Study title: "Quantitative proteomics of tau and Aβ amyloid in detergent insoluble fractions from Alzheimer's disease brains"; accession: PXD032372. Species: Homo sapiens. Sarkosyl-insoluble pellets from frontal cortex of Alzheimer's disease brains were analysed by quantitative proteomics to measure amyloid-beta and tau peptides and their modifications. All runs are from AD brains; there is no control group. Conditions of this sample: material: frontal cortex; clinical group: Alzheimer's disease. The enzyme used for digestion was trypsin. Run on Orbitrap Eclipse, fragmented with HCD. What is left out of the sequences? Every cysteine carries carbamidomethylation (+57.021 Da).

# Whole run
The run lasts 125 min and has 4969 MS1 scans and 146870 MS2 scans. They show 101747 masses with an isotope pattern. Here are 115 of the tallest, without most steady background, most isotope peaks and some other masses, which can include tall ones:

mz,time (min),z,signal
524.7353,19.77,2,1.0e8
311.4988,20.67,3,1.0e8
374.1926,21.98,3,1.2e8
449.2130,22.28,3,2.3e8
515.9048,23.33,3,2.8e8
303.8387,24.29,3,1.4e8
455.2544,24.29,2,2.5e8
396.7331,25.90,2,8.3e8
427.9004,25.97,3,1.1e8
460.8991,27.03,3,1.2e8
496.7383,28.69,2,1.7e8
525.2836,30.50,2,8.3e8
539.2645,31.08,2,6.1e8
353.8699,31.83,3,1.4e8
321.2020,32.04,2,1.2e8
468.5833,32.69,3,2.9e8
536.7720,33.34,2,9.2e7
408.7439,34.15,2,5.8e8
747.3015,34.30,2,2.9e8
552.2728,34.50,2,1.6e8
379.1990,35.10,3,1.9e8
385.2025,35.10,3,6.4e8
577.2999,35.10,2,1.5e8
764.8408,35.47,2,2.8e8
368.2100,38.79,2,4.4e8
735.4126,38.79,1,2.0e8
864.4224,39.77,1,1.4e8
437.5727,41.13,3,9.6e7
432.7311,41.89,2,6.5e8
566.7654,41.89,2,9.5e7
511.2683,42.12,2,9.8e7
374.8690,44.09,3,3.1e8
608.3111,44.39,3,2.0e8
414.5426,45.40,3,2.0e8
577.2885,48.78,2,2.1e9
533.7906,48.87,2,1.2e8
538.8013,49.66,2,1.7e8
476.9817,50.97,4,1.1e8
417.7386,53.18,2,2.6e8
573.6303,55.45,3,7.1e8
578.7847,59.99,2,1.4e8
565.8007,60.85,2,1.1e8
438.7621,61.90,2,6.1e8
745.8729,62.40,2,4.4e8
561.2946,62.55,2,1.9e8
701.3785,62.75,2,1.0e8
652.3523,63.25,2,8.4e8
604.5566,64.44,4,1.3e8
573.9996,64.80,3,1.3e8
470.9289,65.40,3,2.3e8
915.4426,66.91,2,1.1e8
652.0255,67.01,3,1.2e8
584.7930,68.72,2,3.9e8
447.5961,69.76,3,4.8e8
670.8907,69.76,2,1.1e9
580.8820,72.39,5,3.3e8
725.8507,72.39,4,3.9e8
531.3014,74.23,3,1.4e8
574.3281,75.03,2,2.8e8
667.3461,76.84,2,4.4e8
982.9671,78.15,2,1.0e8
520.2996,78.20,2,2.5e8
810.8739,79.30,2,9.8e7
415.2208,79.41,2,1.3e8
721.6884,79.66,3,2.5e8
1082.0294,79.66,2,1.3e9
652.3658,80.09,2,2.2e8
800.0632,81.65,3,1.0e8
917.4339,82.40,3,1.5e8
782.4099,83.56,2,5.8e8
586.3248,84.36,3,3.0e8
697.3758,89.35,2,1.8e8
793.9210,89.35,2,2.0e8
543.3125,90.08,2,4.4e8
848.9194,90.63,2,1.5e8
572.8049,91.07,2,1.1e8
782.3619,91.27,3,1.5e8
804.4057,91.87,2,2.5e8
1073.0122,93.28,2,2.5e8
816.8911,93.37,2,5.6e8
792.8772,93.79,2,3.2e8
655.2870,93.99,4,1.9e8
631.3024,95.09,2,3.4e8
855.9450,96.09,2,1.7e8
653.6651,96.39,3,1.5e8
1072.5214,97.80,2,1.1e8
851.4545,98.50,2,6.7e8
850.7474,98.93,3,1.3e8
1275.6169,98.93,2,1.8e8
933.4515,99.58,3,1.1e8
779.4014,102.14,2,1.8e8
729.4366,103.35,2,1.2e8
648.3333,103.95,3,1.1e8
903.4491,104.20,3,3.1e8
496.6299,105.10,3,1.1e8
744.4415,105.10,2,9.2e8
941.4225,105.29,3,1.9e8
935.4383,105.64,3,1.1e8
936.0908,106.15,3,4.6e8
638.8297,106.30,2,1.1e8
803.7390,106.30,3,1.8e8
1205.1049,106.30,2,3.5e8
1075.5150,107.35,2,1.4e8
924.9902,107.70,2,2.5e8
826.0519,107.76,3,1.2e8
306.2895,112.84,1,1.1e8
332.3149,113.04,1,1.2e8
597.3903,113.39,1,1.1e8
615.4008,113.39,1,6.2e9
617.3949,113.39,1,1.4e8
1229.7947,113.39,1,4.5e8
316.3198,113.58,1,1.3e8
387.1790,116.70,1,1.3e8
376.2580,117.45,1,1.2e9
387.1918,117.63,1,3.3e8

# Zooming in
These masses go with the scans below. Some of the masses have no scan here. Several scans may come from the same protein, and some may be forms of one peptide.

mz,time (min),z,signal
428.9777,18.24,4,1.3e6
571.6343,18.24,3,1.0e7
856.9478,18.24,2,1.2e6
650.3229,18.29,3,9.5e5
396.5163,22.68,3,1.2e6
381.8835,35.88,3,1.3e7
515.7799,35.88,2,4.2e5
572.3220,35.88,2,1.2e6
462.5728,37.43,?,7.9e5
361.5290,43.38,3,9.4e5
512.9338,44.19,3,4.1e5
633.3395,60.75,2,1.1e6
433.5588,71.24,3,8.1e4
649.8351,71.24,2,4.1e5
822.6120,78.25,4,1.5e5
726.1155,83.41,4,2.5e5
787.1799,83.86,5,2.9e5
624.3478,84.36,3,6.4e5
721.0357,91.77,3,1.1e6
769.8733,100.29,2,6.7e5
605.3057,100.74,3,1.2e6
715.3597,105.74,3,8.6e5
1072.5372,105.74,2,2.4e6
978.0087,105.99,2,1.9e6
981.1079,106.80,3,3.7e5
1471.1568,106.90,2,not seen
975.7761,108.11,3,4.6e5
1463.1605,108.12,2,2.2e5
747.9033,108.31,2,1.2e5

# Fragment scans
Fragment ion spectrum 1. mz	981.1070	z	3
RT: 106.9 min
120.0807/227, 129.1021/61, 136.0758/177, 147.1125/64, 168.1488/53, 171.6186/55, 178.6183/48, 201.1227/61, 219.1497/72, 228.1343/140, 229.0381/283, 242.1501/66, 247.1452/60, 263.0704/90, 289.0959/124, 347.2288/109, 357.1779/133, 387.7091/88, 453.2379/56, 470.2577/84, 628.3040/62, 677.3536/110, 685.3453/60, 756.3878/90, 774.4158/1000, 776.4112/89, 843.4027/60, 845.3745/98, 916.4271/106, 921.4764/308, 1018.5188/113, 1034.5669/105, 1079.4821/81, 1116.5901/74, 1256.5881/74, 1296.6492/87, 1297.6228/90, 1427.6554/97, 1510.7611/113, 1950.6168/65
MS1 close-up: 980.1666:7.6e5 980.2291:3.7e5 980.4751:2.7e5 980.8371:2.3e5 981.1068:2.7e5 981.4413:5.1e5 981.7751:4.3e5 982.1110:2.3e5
Proposed peptides:
1. VEQLCSGAAYCQFMDM(+15.99)LFPGCISLK, probability 85%
2. VEQLCSGAAYCQFM(+15.99)DMLFPGCISLK, probability 15%
The peaks do not settle the modification site.
Fragment assignments (first sequence): y1 at 147.1125, y3 at 347.2288, y6 at 677.3536, y7 at 774.4158, y7++ at 387.7091, y8 at 921.4764, y9 at 1034.5669, y11 at 1296.6492, y12 at 1427.6554, b3 at 357.1779, b4 at 470.2577, b8 at 845.3745, b9 at 916.4271, b10 at 1079.4821, y1-H2O at 129.1021, y14-NH3++ at 843.4027, b4-NH3 at 453.2379, a2 at 201.1227, int. QL at 242.1501, int. DM(+15.99) at 263.0704, int. CQ at 289.0959, imm F at 120.0807, imm Y at 136.0758

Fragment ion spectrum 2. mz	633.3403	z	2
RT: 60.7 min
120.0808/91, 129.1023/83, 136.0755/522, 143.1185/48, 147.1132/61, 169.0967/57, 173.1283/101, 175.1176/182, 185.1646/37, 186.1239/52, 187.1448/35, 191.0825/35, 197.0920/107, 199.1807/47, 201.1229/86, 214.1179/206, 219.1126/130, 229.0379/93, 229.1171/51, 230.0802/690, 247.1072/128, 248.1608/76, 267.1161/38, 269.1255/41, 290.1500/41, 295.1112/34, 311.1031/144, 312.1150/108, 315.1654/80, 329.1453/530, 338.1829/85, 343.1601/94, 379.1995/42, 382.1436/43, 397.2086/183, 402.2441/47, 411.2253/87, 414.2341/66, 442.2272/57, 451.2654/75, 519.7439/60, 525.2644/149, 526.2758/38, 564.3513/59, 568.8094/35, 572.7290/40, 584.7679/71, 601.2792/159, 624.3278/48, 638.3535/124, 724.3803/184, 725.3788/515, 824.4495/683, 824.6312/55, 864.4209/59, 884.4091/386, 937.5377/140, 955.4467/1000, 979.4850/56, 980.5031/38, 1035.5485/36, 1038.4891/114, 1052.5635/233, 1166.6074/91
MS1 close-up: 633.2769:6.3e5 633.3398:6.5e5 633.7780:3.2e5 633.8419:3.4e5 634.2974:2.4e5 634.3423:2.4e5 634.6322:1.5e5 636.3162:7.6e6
Proposed peptides:
1. VNDIVSLNYTK, probability 99%
Fragment assignments: y1 at 147.1132, y2 at 248.1608, y3 at 411.2253, y4 at 525.2644, y5 at 638.3535, y6 at 725.3788, y7 at 824.4495, y8 at 937.5377, y9 at 1052.5635, y10 at 1166.6074, b2 at 214.1179, b3 at 329.1453, b4 at 442.2272, y1-H2O at 129.1023, y9-NH3 at 1035.5485, b2-NH3 at 197.0920, b3-NH3 at 312.1150, b7-NH3 at 724.3803, a2 at 186.1239, a4 at 414.2341, prec-H2O++ at 624.3278, int. SL-CO at 173.1283, int. SL at 201.1229, int. DI at 229.1171, int. SLN at 315.1654, int. NDI at 343.1601, imm Y at 136.0755

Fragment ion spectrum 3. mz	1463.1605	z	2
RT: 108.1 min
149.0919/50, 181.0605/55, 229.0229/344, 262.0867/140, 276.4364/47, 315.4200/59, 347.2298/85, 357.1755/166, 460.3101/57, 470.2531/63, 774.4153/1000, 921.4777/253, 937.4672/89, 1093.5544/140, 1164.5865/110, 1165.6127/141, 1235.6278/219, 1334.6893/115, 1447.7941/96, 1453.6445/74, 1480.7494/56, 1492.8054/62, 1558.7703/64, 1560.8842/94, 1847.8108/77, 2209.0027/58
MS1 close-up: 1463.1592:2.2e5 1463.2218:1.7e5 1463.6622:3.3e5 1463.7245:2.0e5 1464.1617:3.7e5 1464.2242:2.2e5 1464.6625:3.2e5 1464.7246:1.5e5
Compared with scan 1, this peptide measures about 15.99 Da lighter. The peaks in common include that scan's b3, b4, y3, y7 and y8.
Proposed peptides:
1. VEQLCSGAAYCQFMDMLFPGCISLK, probability 90%
Fragment assignments: y3 at 347.2298, y4 at 460.3101, y7 at 774.4153, y8 at 921.4777, y10 at 1165.6127, y13 at 1558.7703, y19 at 2209.0027, b3 at 357.1755, b4 at 470.2531

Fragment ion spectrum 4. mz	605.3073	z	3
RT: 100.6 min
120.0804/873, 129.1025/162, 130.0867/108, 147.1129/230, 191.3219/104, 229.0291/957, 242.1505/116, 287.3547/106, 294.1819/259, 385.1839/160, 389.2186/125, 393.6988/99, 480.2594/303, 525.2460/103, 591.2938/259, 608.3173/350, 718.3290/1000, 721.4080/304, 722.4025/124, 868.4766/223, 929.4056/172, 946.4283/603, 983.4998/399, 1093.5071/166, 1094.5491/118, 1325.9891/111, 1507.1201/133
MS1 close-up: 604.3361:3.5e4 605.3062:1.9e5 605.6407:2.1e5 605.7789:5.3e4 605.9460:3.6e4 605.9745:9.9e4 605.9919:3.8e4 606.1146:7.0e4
Proposed peptides:
1. GRFQDNLDFIQWFK, probability 99%
Fragment assignments: y1 at 147.1129, y2 at 294.1819, y3 at 480.2594, y4 at 608.3173, y5 at 721.4080, y6 at 868.4766, y7 at 983.4998, b6 at 718.3290, b8 at 946.4283, b9 at 1093.5071, y1-H2O at 129.1025, y1-NH3 at 130.0867, y4-NH3 at 591.2938, b8-NH3 at 929.4056, int. IQ at 242.1505, int. FIQ at 389.2186, imm F at 120.0804

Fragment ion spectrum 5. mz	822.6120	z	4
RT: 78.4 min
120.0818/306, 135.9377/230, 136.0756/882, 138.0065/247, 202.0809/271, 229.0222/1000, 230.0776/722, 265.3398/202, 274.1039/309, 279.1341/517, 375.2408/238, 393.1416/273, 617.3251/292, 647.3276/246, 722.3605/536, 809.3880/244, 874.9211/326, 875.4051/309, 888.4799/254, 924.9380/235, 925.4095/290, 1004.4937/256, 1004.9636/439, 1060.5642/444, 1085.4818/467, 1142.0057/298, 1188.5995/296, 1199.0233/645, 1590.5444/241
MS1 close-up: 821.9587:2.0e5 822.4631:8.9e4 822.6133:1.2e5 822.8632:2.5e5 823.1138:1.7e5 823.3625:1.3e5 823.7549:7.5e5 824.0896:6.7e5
Proposed peptides:
1. NDYSGEILNNCCVMEYHQATGTLSAHFR, probability 90%
Fragment assignments: y5 at 617.3251, y8 at 888.4799, y10 at 1060.5642, y11 at 1188.5995, y14++ at 809.3880, y15++ at 874.9211, b2 at 230.0776, b3 at 393.1416, a2 at 202.0809, int. SGE at 274.1039, imm F at 120.0818, imm Y at 136.0756

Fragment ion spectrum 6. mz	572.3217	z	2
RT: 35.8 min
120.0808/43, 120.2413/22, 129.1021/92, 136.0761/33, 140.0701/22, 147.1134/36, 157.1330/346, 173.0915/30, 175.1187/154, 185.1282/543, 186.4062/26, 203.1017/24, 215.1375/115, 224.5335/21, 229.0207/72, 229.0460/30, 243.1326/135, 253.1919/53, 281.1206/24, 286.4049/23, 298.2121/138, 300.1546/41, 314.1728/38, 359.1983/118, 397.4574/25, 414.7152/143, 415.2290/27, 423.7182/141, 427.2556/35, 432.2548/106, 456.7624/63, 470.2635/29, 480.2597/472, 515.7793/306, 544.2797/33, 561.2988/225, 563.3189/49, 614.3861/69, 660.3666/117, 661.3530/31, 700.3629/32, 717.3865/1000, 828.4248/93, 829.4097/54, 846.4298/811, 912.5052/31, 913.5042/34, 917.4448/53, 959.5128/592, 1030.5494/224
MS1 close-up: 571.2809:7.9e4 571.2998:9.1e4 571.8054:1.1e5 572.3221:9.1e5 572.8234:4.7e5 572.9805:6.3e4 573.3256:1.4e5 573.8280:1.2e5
Proposed peptides:
1. LALEGVEKER, probability 99%
Fragment assignments: y1 at 175.1187, y3 at 432.2548, y4 at 561.2988, y5 at 660.3666, y6 at 717.3865, y6++ at 359.1983, y7 at 846.4298, y7++ at 423.7182, y8 at 959.5128, y8++ at 480.2597, y9 at 1030.5494, y9++ at 515.7793, b2 at 185.1282, b3 at 298.2121, b4 at 427.2556, y3-NH3 at 415.2290, y6-NH3 at 700.3629, y7-H2O at 828.4248, y7-NH3 at 829.4097, y7-H2O++ at 414.7152, a2 at 157.1330, prec-H2O++ at 563.3189, int. LE-CO at 215.1375, int. LE at 243.1326, int. LEG at 300.1546, int. ALE at 314.1728

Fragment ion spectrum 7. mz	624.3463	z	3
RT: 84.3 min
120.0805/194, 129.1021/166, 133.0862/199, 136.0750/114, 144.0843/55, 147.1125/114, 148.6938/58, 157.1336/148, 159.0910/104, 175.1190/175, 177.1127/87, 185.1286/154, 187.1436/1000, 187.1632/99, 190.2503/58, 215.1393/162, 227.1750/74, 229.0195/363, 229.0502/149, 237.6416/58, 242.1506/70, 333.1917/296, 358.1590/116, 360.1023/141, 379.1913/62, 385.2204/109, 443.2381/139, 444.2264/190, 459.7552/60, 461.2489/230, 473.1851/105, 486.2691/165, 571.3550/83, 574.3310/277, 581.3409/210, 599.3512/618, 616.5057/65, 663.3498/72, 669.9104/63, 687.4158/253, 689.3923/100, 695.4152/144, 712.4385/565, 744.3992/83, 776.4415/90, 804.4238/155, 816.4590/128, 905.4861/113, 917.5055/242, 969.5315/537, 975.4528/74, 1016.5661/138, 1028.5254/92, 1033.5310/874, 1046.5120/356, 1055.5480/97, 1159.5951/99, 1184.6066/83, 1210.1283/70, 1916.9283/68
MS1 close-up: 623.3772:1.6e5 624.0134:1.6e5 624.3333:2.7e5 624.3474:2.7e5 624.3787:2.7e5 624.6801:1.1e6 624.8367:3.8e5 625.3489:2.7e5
Proposed peptides:
1. KQQTIILDDELIQWK, probability 99%
Fragment assignments: y1 at 147.1125, y2 at 333.1917, y3 at 461.2489, y4 at 574.3310, y5 at 687.4158, y6 at 816.4590, y8 at 1046.5120, y9 at 1159.5951, b3 at 385.2204, b4 at 486.2691, b5 at 599.3512, b6 at 712.4385, b10 at 1184.6066, y1-H2O at 129.1021, y3-H2O at 443.2381, y3-NH3 at 444.2264, b2-H2O++ at 120.0805, b5-H2O at 581.3409, b6-NH3 at 695.4152, a5 at 571.3550, int. DEL at 358.1590, int. DDE at 360.1023, int. LDDE at 473.1851, imm W at 159.0910

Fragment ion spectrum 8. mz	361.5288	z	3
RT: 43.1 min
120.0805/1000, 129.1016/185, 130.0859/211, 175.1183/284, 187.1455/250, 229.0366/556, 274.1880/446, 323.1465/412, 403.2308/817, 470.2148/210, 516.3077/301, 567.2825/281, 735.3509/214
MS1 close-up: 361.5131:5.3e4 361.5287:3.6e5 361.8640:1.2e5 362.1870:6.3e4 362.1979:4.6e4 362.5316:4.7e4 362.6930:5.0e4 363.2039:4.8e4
Proposed peptides:
1. GQHFPIEVR, probability 99%
Fragment assignments: y1 at 175.1183, y2 at 274.1880, y3 at 403.2308, b3 at 323.1465, b4 at 470.2148, imm F at 120.0805

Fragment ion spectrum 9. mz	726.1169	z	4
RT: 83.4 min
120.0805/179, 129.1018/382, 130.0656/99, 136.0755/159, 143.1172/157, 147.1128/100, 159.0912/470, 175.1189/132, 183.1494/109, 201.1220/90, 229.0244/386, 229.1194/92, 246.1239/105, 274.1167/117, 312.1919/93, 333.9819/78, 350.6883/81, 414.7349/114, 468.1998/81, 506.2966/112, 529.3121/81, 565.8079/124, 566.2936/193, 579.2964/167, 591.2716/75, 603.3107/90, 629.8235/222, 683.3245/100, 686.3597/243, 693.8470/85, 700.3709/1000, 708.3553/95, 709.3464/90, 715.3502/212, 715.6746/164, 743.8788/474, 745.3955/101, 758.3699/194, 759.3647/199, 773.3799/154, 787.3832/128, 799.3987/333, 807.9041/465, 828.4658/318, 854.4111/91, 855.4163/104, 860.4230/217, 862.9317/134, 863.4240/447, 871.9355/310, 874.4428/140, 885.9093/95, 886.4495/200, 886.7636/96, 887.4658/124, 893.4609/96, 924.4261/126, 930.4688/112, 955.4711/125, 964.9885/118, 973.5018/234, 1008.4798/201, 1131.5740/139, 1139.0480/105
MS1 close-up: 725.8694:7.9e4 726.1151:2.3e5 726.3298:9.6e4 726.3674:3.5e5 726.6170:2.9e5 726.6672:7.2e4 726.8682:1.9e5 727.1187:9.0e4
Proposed peptides:
1. LPGDKEFVSWQQDLEDSVKPTQQAR, probability 99%
Fragment assignments: y1 at 175.1189, y5 at 603.3107, y6 at 700.3709, y6++ at 350.6883, y7 at 828.4658, y7++ at 414.7349, y11++ at 629.8235, y12++ at 686.3597, y13++ at 743.8788, y14++ at 807.9041, y15++ at 871.9355, y16++ at 964.9885, y17++ at 1008.4798, y19++ at 1131.5740, b7 at 787.3832, b8 at 886.4495, b9 at 973.5018, b12++ at 708.3553, y14-NH3++ at 799.3987, y15-H2O++ at 862.9317, y15-NH3++ at 863.4240, b9-H2O at 955.4711, a2 at 183.1494, int. DL-CO at 201.1220, int. DL at 229.1194, int. SW-CO at 246.1239, int. SW at 274.1167, imm F at 120.0805, imm W at 159.0912

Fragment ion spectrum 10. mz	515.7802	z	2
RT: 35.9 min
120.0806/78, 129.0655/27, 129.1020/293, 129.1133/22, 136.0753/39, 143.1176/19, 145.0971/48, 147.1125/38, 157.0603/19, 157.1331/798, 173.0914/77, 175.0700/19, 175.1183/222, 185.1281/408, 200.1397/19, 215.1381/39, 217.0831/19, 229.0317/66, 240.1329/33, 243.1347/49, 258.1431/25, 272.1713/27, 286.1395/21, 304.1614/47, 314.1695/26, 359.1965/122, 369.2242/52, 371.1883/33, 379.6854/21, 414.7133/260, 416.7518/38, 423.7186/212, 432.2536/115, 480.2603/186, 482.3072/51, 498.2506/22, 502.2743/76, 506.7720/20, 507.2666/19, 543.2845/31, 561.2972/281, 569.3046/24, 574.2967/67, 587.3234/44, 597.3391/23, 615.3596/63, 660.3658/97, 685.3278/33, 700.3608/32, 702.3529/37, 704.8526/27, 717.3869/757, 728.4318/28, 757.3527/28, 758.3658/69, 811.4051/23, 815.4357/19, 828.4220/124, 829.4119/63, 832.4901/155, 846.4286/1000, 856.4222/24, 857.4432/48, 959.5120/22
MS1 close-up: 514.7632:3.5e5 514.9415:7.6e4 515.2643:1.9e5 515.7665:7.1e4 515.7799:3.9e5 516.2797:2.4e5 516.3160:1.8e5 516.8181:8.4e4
Relative to scan 6, the neutral mass is about 113.08 Da lighter. The two peak together, so the shorter may have broken off the longer in the ion source. Recurring here: that scan's y4, y5, y6, y6++, y7, y7++, y8 and y8++. Moved by the same mass: that scan's b3 to 185.1281 (b2 here), b4 to 314.1695 (b3 here).
Proposed peptides:
1. ALEGVEKER, probability 99%
Fragment assignments: y1 at 175.1183, y2 at 304.1614, y3 at 432.2536, y4 at 561.2972, y5 at 660.3658, y6 at 717.3869, y6++ at 359.1965, y7 at 846.4286, y7++ at 423.7186, y8 at 959.5120, y8++ at 480.2603, b2 at 185.1281, b3 at 314.1695, b4 at 371.1883, y4-H2O at 543.2845, y6-NH3 at 700.3608, y7-H2O at 828.4220, y7-H2O++ at 414.7133, a2 at 157.1331, prec-H2O++ at 506.7720, prec-NH3++ at 507.2666, int. LE-CO at 215.1381, int. EK-H2O at 240.1329, int. LE at 243.1347, int. EK at 258.1431, int. EGV at 286.1395, imm R at 129.1133

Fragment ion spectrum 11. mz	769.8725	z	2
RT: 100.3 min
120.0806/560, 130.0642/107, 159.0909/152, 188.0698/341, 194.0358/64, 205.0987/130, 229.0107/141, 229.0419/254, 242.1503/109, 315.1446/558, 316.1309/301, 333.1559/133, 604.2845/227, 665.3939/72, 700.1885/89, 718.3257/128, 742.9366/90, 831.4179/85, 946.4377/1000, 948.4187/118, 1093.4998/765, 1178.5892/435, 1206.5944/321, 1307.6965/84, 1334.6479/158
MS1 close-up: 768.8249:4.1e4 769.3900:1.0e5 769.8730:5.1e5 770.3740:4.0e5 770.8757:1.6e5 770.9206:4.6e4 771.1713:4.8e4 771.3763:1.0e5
Against scan 4, the neutral mass is about 275.17 Da lighter. The peaks in common include scan 4's b6, b8 and b9. Moved by the same mass: that scan's y4 to 333.1559 (y2 here).
Proposed peptides:
1. GRFQDNLDFIQW, probability 99%
Fragment assignments: y1 at 205.0987, y2 at 333.1559, b5 at 604.2845, b6 at 718.3257, b7 at 831.4179, b8 at 946.4377, b9 at 1093.4998, b10 at 1206.5944, b11 at 1334.6479, y2-H2O at 315.1446, y2-NH3 at 316.1309, a10 at 1178.5892, int. IQ at 242.1503, imm F at 120.0806, imm W at 159.0909

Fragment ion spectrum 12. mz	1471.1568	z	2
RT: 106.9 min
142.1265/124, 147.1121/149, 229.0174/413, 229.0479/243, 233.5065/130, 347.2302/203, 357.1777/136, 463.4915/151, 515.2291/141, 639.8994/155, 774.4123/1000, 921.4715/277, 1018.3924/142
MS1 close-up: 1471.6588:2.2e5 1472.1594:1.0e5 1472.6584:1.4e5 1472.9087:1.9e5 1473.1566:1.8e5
Proposed peptides:
1. VEQLCSGAAYCQFM(+15.99)DMLFPGCISLK, probability 30%
2. VEQLCSGAAYCQFMDM(+15.99)LFPGCISLK, probability 30%
3. something else, probability 40%
The peaks do not settle the modification site.
Fragment assignments (first sequence): y1 at 147.1121, y3 at 347.2302, y7 at 774.4123, y8 at 921.4715, b3 at 357.1777, int. PGCIS at 515.2291

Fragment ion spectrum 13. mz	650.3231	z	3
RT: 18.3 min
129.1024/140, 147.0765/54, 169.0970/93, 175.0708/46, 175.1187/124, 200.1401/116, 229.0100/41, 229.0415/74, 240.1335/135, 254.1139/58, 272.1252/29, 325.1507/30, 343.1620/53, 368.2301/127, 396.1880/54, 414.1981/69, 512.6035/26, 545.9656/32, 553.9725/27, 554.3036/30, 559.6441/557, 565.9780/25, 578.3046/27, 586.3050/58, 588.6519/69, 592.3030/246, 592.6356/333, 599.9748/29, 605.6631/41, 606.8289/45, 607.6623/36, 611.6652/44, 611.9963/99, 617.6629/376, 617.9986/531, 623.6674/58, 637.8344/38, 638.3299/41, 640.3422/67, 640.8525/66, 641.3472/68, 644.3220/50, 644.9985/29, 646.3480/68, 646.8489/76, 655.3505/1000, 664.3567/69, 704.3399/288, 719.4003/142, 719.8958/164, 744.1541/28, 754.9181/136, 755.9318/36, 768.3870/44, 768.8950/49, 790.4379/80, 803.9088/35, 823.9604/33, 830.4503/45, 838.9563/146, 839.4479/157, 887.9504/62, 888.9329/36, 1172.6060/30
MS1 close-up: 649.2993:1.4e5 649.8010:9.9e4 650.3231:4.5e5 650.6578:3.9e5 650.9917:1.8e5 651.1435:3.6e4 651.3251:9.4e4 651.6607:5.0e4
Proposed peptides:
1. SSPAAKPGST(+79.97)PSRPSSAKR, probability 25%
2. SSPAAKPGSTPSRPSS(+79.97)AKR, probability 15%
3. SSPAAKPGS(+79.97)TPSRPSSAKR, probability 15%
4. SSPAAKPGSTPSRPS(+79.97)SAKR, probability 15%
5. something else, probability 30%
The peaks do not settle the modification site.
Fragment assignments (first sequence): y1 at 175.1187, y13++ at 704.3399, y14++ at 768.3870, y15++ at 803.9088, y17++ at 887.9504, y17+++ at 592.3030, b2 at 175.0708, b3 at 272.1252, b4 at 343.1620, b5 at 414.1981, y12-H3PO4++ at 606.8289, y13-H3PO4++ at 655.3505, y14-H3PO4++ at 719.4003, y15-H3PO4++ at 754.9181, y16-H3PO4++ at 790.4379, y17-H3PO4++ at 838.9563, b3-H2O at 254.1139, b4-H2O at 325.1507, b5-H2O at 396.1880, a2 at 147.0765, prec-H3PO4+++ at 617.6629, prec-H2O+++ at 644.3220, int. PA at 169.0970, int. AK at 200.1401, int. PAA at 240.1335, int. PAAK at 368.2301, y17+++ M+1 at 592.6356, prec-H3PO4+++ M+1 at 617.9986, y14-H3PO4++ M+1 at 719.8958, y14++ M+1 at 768.8950

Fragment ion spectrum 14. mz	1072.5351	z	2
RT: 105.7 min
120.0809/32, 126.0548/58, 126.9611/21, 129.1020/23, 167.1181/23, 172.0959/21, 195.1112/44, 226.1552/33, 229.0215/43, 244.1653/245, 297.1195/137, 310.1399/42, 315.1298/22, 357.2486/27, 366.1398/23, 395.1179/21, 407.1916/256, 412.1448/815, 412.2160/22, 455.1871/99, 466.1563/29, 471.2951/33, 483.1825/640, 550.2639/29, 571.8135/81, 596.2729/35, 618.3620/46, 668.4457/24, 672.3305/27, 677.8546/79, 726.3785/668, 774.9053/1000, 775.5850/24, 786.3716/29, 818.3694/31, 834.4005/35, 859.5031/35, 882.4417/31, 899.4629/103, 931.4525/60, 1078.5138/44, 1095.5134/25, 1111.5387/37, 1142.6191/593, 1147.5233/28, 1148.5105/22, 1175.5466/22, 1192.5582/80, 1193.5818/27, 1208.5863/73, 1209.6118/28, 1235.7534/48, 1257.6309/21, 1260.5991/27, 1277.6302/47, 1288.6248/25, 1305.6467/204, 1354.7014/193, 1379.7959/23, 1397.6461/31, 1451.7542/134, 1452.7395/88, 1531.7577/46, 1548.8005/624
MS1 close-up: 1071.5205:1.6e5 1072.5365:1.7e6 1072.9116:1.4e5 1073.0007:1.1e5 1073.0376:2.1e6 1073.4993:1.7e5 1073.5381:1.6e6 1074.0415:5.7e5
Proposed peptides:
1. (-17.03)-QGQDAIPPPDPGEQIFNLPK, probability 99%
Fragment assignments: y2 at 244.1653, y3 at 357.2486, y4 at 471.2951, y5 at 618.3620, y7 at 859.5031, y10 at 1142.6191, y10++ at 571.8135, y12 at 1354.7014, y12++ at 677.8546, y13 at 1451.7542, y13++ at 726.3785, y14 at 1548.8005, y14++ at 774.9053, b3 at 297.1195, b4 at 412.1448, b5 at 483.1825, b6 at 596.2729, y1-H2O at 129.1020, y2-H2O at 226.1552, b4-NH3 at 395.1179, b5-NH3 at 466.1563, a5 at 455.1871, int. PP-CO at 167.1181, int. PP at 195.1112, int. PPD at 310.1399, int. QDA at 315.1298, int. PPPD at 407.1916, int. PGEQIF at 672.3305, imm F at 120.0809

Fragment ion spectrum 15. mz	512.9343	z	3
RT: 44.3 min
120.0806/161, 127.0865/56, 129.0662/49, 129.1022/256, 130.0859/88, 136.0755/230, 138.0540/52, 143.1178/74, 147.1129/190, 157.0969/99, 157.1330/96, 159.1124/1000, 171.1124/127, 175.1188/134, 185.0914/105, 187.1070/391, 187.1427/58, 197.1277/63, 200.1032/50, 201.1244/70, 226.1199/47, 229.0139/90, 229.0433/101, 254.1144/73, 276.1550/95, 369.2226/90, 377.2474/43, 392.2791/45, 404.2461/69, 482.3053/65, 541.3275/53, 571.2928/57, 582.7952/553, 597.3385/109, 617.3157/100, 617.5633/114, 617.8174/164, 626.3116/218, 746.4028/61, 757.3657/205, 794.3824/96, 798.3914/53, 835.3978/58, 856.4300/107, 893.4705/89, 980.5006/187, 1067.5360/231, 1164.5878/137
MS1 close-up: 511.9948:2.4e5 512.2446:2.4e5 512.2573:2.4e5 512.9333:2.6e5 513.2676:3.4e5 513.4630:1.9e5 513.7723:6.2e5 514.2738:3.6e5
Proposed peptides:
1. SVVSPSSFENVKEK, probability 99%
Fragment assignments: y1 at 147.1129, y2 at 276.1550, y3 at 404.2461, y6 at 746.4028, y7 at 893.4705, y8 at 980.5006, y9 at 1067.5360, y10 at 1164.5878, y10++ at 582.7952, y11++ at 626.3116, b2 at 187.1070, y1-H2O at 129.1022, y1-NH3 at 130.0859, a2 at 159.1124, int. SP-CO at 157.0969, int. SP at 185.0914, imm F at 120.0806

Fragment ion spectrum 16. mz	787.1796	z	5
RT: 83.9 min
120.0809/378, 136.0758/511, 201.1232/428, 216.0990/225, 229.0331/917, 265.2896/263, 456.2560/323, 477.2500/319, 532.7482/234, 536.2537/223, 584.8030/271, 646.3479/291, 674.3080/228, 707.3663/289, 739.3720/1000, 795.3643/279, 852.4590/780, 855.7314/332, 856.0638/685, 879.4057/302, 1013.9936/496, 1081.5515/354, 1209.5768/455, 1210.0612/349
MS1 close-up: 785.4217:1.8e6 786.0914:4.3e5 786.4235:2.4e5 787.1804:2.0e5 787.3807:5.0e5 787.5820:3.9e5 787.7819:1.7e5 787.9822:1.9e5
Proposed peptides:
1. DLARPGEITQSQAFDFEFTHVEKPYESYTGQNVK, probability 90%
Fragment assignments: y6 at 646.3479, y12++ at 707.3663, y17++ at 1013.9936, y20++ at 1209.5768, y21+++ at 855.7314, y22+++ at 879.4057, b4 at 456.2560, b7 at 739.3720, b8 at 852.4590, b9++ at 477.2500, b10 at 1081.5515, b11++ at 584.8030, a2 at 201.1232, int. QS at 216.0990, imm F at 120.0809, imm Y at 136.0758, y21+++ M+1 at 856.0638

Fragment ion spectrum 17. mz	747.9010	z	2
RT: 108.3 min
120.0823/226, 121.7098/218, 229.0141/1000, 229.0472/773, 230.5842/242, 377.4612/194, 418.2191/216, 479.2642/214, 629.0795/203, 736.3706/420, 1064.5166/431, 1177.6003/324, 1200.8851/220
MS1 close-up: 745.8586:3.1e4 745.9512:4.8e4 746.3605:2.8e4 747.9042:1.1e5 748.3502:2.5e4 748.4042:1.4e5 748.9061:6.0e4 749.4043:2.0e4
Proposed peptides:
1. HDIIAWVNDIVSL, probability 90%
Fragment assignments: b4 at 479.2642, b6 at 736.3706, b7++ at 418.2191, b9 at 1064.5166, b10 at 1177.6003

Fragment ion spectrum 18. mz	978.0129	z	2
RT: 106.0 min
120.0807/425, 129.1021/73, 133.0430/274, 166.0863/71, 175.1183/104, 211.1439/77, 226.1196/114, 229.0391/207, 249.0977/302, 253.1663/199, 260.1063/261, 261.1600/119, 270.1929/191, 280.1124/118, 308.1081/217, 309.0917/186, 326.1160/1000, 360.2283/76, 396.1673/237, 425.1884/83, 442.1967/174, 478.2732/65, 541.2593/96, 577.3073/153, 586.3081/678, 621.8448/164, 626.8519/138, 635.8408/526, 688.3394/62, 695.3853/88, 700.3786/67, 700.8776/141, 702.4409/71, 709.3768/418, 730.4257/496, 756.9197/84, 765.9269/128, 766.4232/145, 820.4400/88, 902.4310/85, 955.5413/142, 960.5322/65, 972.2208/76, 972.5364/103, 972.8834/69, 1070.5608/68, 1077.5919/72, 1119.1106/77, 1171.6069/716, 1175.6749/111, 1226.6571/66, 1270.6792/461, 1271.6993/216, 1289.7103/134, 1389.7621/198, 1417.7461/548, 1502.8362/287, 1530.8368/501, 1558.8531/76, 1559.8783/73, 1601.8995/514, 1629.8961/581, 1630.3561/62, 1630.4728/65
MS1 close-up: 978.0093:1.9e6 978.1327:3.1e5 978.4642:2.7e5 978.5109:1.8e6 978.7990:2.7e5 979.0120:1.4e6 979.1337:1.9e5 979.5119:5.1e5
Proposed peptides:
1. LRPLSYPQTDVFLVCF, probability 90%
Fragment assignments: y1 at 166.0863, y2 at 326.1160, y3 at 425.1884, b2 at 270.1929, b6 at 730.4257, b8 at 955.5413, b8++ at 478.2732, b10 at 1171.6069, b10++ at 586.3081, b11 at 1270.6792, b11++ at 635.8408, b12 at 1417.7461, b12++ at 709.3768, b13 at 1530.8368, b13++ at 765.9269, b14 at 1629.8961, y2-H2O at 308.1081, b2-NH3 at 253.1663, b10-H2O++ at 577.3073, b12-H2O++ at 700.3786, b13-H2O++ at 756.9197, a12 at 1389.7621, a13 at 1502.8362, a14 at 1601.8995, int. PL at 211.1439, int. PQ at 226.1196, int. VC at 260.1063, int. FL at 261.1600, int. VFL at 360.2283, int. PQTD at 442.1967, int. PQTDV at 541.2593, imm F at 120.0807, imm C(cam) at 133.0430, b13++ M+1 at 766.4232

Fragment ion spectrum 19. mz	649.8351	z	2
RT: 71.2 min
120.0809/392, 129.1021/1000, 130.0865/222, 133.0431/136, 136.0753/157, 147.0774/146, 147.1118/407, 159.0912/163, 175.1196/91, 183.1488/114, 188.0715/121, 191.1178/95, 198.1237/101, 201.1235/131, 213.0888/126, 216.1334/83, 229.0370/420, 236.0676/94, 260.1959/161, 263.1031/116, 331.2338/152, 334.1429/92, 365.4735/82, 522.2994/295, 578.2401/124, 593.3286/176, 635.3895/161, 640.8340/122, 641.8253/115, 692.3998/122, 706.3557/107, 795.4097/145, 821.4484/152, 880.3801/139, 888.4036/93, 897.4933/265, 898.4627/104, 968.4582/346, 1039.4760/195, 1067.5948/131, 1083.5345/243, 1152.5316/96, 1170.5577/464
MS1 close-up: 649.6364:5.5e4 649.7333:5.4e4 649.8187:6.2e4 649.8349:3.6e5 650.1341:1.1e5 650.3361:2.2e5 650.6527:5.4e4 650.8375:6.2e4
Proposed peptides:
1. KSDFEVFDALK, probability 99%
Fragment assignments: y1 at 147.1118, y2 at 260.1959, y3 at 331.2338, y5 at 593.3286, y6 at 692.3998, y7 at 821.4484, y9 at 1083.5345, y10 at 1170.5577, b2 at 216.1334, b9 at 1039.4760, y1-H2O at 129.1021, y1-NH3 at 130.0865, b2-H2O at 198.1237, prec-H2O++ at 640.8340, imm F at 120.0809

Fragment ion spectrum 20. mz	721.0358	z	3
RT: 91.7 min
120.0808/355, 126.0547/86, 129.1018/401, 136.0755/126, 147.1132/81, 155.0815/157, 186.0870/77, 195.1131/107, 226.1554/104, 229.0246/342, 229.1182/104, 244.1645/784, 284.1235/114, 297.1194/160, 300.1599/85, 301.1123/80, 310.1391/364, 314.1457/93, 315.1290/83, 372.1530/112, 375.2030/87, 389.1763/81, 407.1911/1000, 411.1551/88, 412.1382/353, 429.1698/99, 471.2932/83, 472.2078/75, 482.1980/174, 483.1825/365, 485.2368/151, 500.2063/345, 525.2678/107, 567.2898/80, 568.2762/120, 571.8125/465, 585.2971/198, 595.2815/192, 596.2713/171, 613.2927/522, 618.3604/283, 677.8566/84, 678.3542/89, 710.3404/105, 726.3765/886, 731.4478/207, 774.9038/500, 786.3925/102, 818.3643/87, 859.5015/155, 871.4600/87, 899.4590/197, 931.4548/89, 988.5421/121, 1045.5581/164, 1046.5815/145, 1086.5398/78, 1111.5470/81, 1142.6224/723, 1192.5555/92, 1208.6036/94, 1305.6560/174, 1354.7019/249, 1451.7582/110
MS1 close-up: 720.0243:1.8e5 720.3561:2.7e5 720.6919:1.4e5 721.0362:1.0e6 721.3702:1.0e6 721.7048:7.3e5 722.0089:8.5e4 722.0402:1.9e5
Against scan 14, the neutral mass is about 17.03 Da heavier. Shared peaks include that scan's y7, y10, y10++, y12, y12++, y13, y13++ and y14++. Moved by the same mass: scan 14's b3 to 314.1457, b4 to 429.1698, b5 to 500.2063, b6 to 613.2927.
Proposed peptides:
1. QGQDAIPPPDPGEQIFNLPK, probability 99%
Fragment assignments: y1 at 147.1132, y2 at 244.1645, y4 at 471.2932, y5 at 618.3604, y6 at 731.4478, y7 at 859.5015, y8 at 988.5421, y9 at 1045.5581, y10 at 1142.6224, y10++ at 571.8125, y12 at 1354.7019, y12++ at 677.8566, y13 at 1451.7582, y13++ at 726.3765, y14++ at 774.9038, b2 at 186.0870, b3 at 314.1457, b4 at 429.1698, b5 at 500.2063, b6 at 613.2927, b7 at 710.3404, y1-H2O at 129.1018, y2-H2O at 226.1554, b3-NH3 at 297.1194, b4-H2O at 411.1551, b4-NH3 at 412.1382, b5-H2O at 482.1980, b5-NH3 at 483.1825, b6-H2O at 595.2815, b6-NH3 at 596.2713, a6 at 585.2971, int. PG at 155.0815, int. PP at 195.1131, int. PGE at 284.1235, int. GQD at 301.1123, int. PPD at 310.1391, int. QDA at 315.1290, int. GQDA at 372.1530, int. IFN at 375.2030, int. PPPD at 407.1911, int. PGEQI at 525.2678, imm F at 120.0808, y12++ M+1 at 678.3542

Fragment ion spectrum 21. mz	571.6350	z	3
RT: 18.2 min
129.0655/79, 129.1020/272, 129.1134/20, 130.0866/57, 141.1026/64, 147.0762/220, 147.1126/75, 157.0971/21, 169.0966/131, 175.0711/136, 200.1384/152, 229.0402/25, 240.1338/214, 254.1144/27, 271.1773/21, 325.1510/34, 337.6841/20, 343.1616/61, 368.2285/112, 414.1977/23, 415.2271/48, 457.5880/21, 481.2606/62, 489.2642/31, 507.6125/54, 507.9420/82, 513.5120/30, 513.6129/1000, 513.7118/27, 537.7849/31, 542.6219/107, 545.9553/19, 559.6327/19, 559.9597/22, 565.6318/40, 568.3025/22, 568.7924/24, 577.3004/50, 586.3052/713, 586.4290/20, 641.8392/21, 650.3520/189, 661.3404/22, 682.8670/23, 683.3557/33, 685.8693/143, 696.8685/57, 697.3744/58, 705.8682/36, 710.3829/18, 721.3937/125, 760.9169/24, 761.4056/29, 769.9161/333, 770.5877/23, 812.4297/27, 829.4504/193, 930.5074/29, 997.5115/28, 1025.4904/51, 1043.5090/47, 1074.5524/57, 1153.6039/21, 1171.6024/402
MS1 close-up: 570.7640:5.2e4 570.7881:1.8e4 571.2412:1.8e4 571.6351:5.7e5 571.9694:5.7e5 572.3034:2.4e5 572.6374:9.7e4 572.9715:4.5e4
Proposed peptides:
1. SSPAAKPGSTPSRPSSAK, probability 99%
Fragment assignments: y1 at 147.1126, y5 at 489.2642, y8 at 829.4504, y8++ at 415.2271, y9 at 930.5074, y11 at 1074.5524, y11++ at 537.7849, y12 at 1171.6024, y12++ at 586.3052, y13++ at 650.3520, y14++ at 685.8693, y15++ at 721.3937, y15+++ at 481.2606, y16++ at 769.9161, y16+++ at 513.6129, y17+++ at 542.6219, b2 at 175.0711, b4 at 343.1616, b5 at 414.1977, b14++ at 661.3404, y1-H2O at 129.1020, y1-NH3 at 130.0866, y2-H2O at 200.1384, y8-NH3 at 812.4297, y12-H2O at 1153.6039, y12-H2O++ at 577.3004, y13-NH3++ at 641.8392, y16-H2O++ at 760.9169, y16-NH3++ at 761.4056, b3-H2O at 254.1144, b4-H2O at 325.1510, a2 at 147.0762, prec-H2O+++ at 565.6318, int. PA-CO at 141.1026, int. PA at 169.0966, int. PAA at 240.1338, int. AAK at 271.1773, int. PAAK at 368.2285, imm R at 129.1134

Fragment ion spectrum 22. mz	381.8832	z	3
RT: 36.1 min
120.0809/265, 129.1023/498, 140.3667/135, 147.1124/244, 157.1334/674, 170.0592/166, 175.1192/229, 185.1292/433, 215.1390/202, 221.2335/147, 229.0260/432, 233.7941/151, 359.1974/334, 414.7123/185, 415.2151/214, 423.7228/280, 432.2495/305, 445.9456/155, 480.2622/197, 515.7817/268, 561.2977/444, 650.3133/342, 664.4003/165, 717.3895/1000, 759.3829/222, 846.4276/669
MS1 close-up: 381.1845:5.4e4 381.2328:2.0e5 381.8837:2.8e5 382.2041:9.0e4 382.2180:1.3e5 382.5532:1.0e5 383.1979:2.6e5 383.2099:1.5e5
Same neutral mass as scan 6, at another charge and at about the same time. The peaks in common include scan 6's y3, y4, y6, y6++, y7, y7++, y8++ and y9++.
Proposed peptides:
1. LALEGVEKER, probability 99%
Fragment assignments: y1 at 175.1192, y3 at 432.2495, y4 at 561.2977, y6 at 717.3895, y6++ at 359.1974, y7 at 846.4276, y7++ at 423.7228, y8++ at 480.2622, y9++ at 515.7817, b2 at 185.1292, y7-H2O++ at 414.7123, a2 at 157.1334

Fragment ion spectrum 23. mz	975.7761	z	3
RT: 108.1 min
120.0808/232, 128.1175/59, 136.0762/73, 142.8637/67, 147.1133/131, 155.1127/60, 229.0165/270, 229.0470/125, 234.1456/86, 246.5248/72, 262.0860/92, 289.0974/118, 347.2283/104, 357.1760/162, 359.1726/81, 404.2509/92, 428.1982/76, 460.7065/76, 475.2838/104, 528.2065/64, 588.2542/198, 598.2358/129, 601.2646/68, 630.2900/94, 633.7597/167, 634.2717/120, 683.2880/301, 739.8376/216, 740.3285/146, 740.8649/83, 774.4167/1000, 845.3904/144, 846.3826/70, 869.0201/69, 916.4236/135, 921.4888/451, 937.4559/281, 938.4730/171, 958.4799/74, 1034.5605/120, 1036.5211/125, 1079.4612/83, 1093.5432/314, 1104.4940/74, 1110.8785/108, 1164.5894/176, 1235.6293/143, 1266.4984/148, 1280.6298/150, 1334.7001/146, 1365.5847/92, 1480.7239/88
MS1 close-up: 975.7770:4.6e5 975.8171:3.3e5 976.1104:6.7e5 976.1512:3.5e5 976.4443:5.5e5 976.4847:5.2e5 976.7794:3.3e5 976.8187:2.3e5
The same neutral mass as scan 3, at another charge and at about the same time. Recurring here: that scan's b3, y3, y7 and y8.
Proposed peptides:
1. VEQLCSGAAYCQFMDMLFPGCISLK, probability 90%
Fragment assignments: y1 at 147.1133, y3 at 347.2283, y7 at 774.4167, y8 at 921.4888, y9 at 1034.5605, y11 at 1280.6298, b3 at 357.1760, b5 at 630.2900, b8 at 845.3904, b9 at 916.4236, b10 at 1079.4612, int. PGCI at 428.1982, imm F at 120.0808, imm Y at 136.0762

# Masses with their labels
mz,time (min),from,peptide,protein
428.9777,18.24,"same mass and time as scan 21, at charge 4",SSPAAKPGSTPSRPSSAK,MAPRE2
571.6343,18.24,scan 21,SSPAAKPGSTPSRPSSAK,MAPRE2
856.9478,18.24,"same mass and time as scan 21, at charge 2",SSPAAKPGSTPSRPSSAK,MAPRE2
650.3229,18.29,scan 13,SSPAAKPGST(+79.97)PSRPSSAKR (only a guess),"MAPRE2, if the peptide is right"
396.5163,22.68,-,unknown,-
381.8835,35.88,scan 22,LALEGVEKER,MAPRE2
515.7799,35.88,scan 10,ALEGVEKER,MAPRE2
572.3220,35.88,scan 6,LALEGVEKER,MAPRE2
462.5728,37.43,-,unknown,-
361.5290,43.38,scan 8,GQHFPIEVR,STAT5B (or a close relative)
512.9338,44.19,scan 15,SVVSPSSFENVKEK,CDC42
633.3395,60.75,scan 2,VNDIVSLNYTK,MAPRE2
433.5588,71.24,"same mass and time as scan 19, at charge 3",KSDFEVFDALK,PRKAB2
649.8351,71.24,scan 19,KSDFEVFDALK,PRKAB2
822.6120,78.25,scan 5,NDYSGEILNNCCVMEYHQATGTLSAHFR,STAT5B
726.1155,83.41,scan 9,LPGDKEFVSWQQDLEDSVKPTQQAR,PRKAB2
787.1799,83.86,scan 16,DLARPGEITQSQAFDFEFTHVEKPYESYTGQNVK,VPS26B
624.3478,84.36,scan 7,KQQTIILDDELIQWK,STAT5B (or a close relative)
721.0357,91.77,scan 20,QGQDAIPPPDPGEQIFNLPK,MAPRE2
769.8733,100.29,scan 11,GRFQDNLDFIQW,MAPRE2
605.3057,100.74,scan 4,GRFQDNLDFIQWFK,MAPRE2
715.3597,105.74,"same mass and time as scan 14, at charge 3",(-17.03)-QGQDAIPPPDPGEQIFNLPK,MAPRE2
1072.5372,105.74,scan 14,(-17.03)-QGQDAIPPPDPGEQIFNLPK,MAPRE2
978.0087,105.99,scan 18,LRPLSYPQTDVFLVCF,CDC42
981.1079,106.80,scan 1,VEQLCSGAAYCQFMDM(+15.99)LFPGCISLK (site uncertain),MAPRE2
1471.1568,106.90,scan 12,VEQLCSGAAYCQFM(+15.99)DMLFPGCISLK (only a guess),"MAPRE2, if the peptide is right"
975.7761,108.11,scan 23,VEQLCSGAAYCQFMDMLFPGCISLK,MAPRE2
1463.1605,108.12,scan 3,VEQLCSGAAYCQFMDMLFPGCISLK,MAPRE2
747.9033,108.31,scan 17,HDIIAWVNDIVSL,MAPRE2

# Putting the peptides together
- Scans 1, 2, 3, 4, 6, 10, 11, 14, 17, 20, 21, 22 and 23: 9 peptides of Microtubule-associated protein RP/EB family member 2 (MAPRE2, Q15555). These scans cover residues 61-102, 142-155, 174-193, 208-225 and 256-265 of its 327 residues. Scans 12 and 13 may belong here too.
- Scans 5, 7 and 8: 3 peptides of Signal transducer and activator of transcription 5B (STAT5B, P51692). These scans cover residues 23-31, 242-256 and 390-417 of its 787 residues. 2 of the peptides could also come from a close relative.
- Scans 9 and 19: 2 peptides of 5'-AMP-activated protein kinase subunit beta-2 (PRKAB2, O43741). These scans cover residues 53-77 and 157-167 of its 272 residues.
- Scans 15 and 18: 2 peptides of Cell division control protein 42 homolog (CDC42, P60953). These scans cover residues 67-96 of its 191 residues.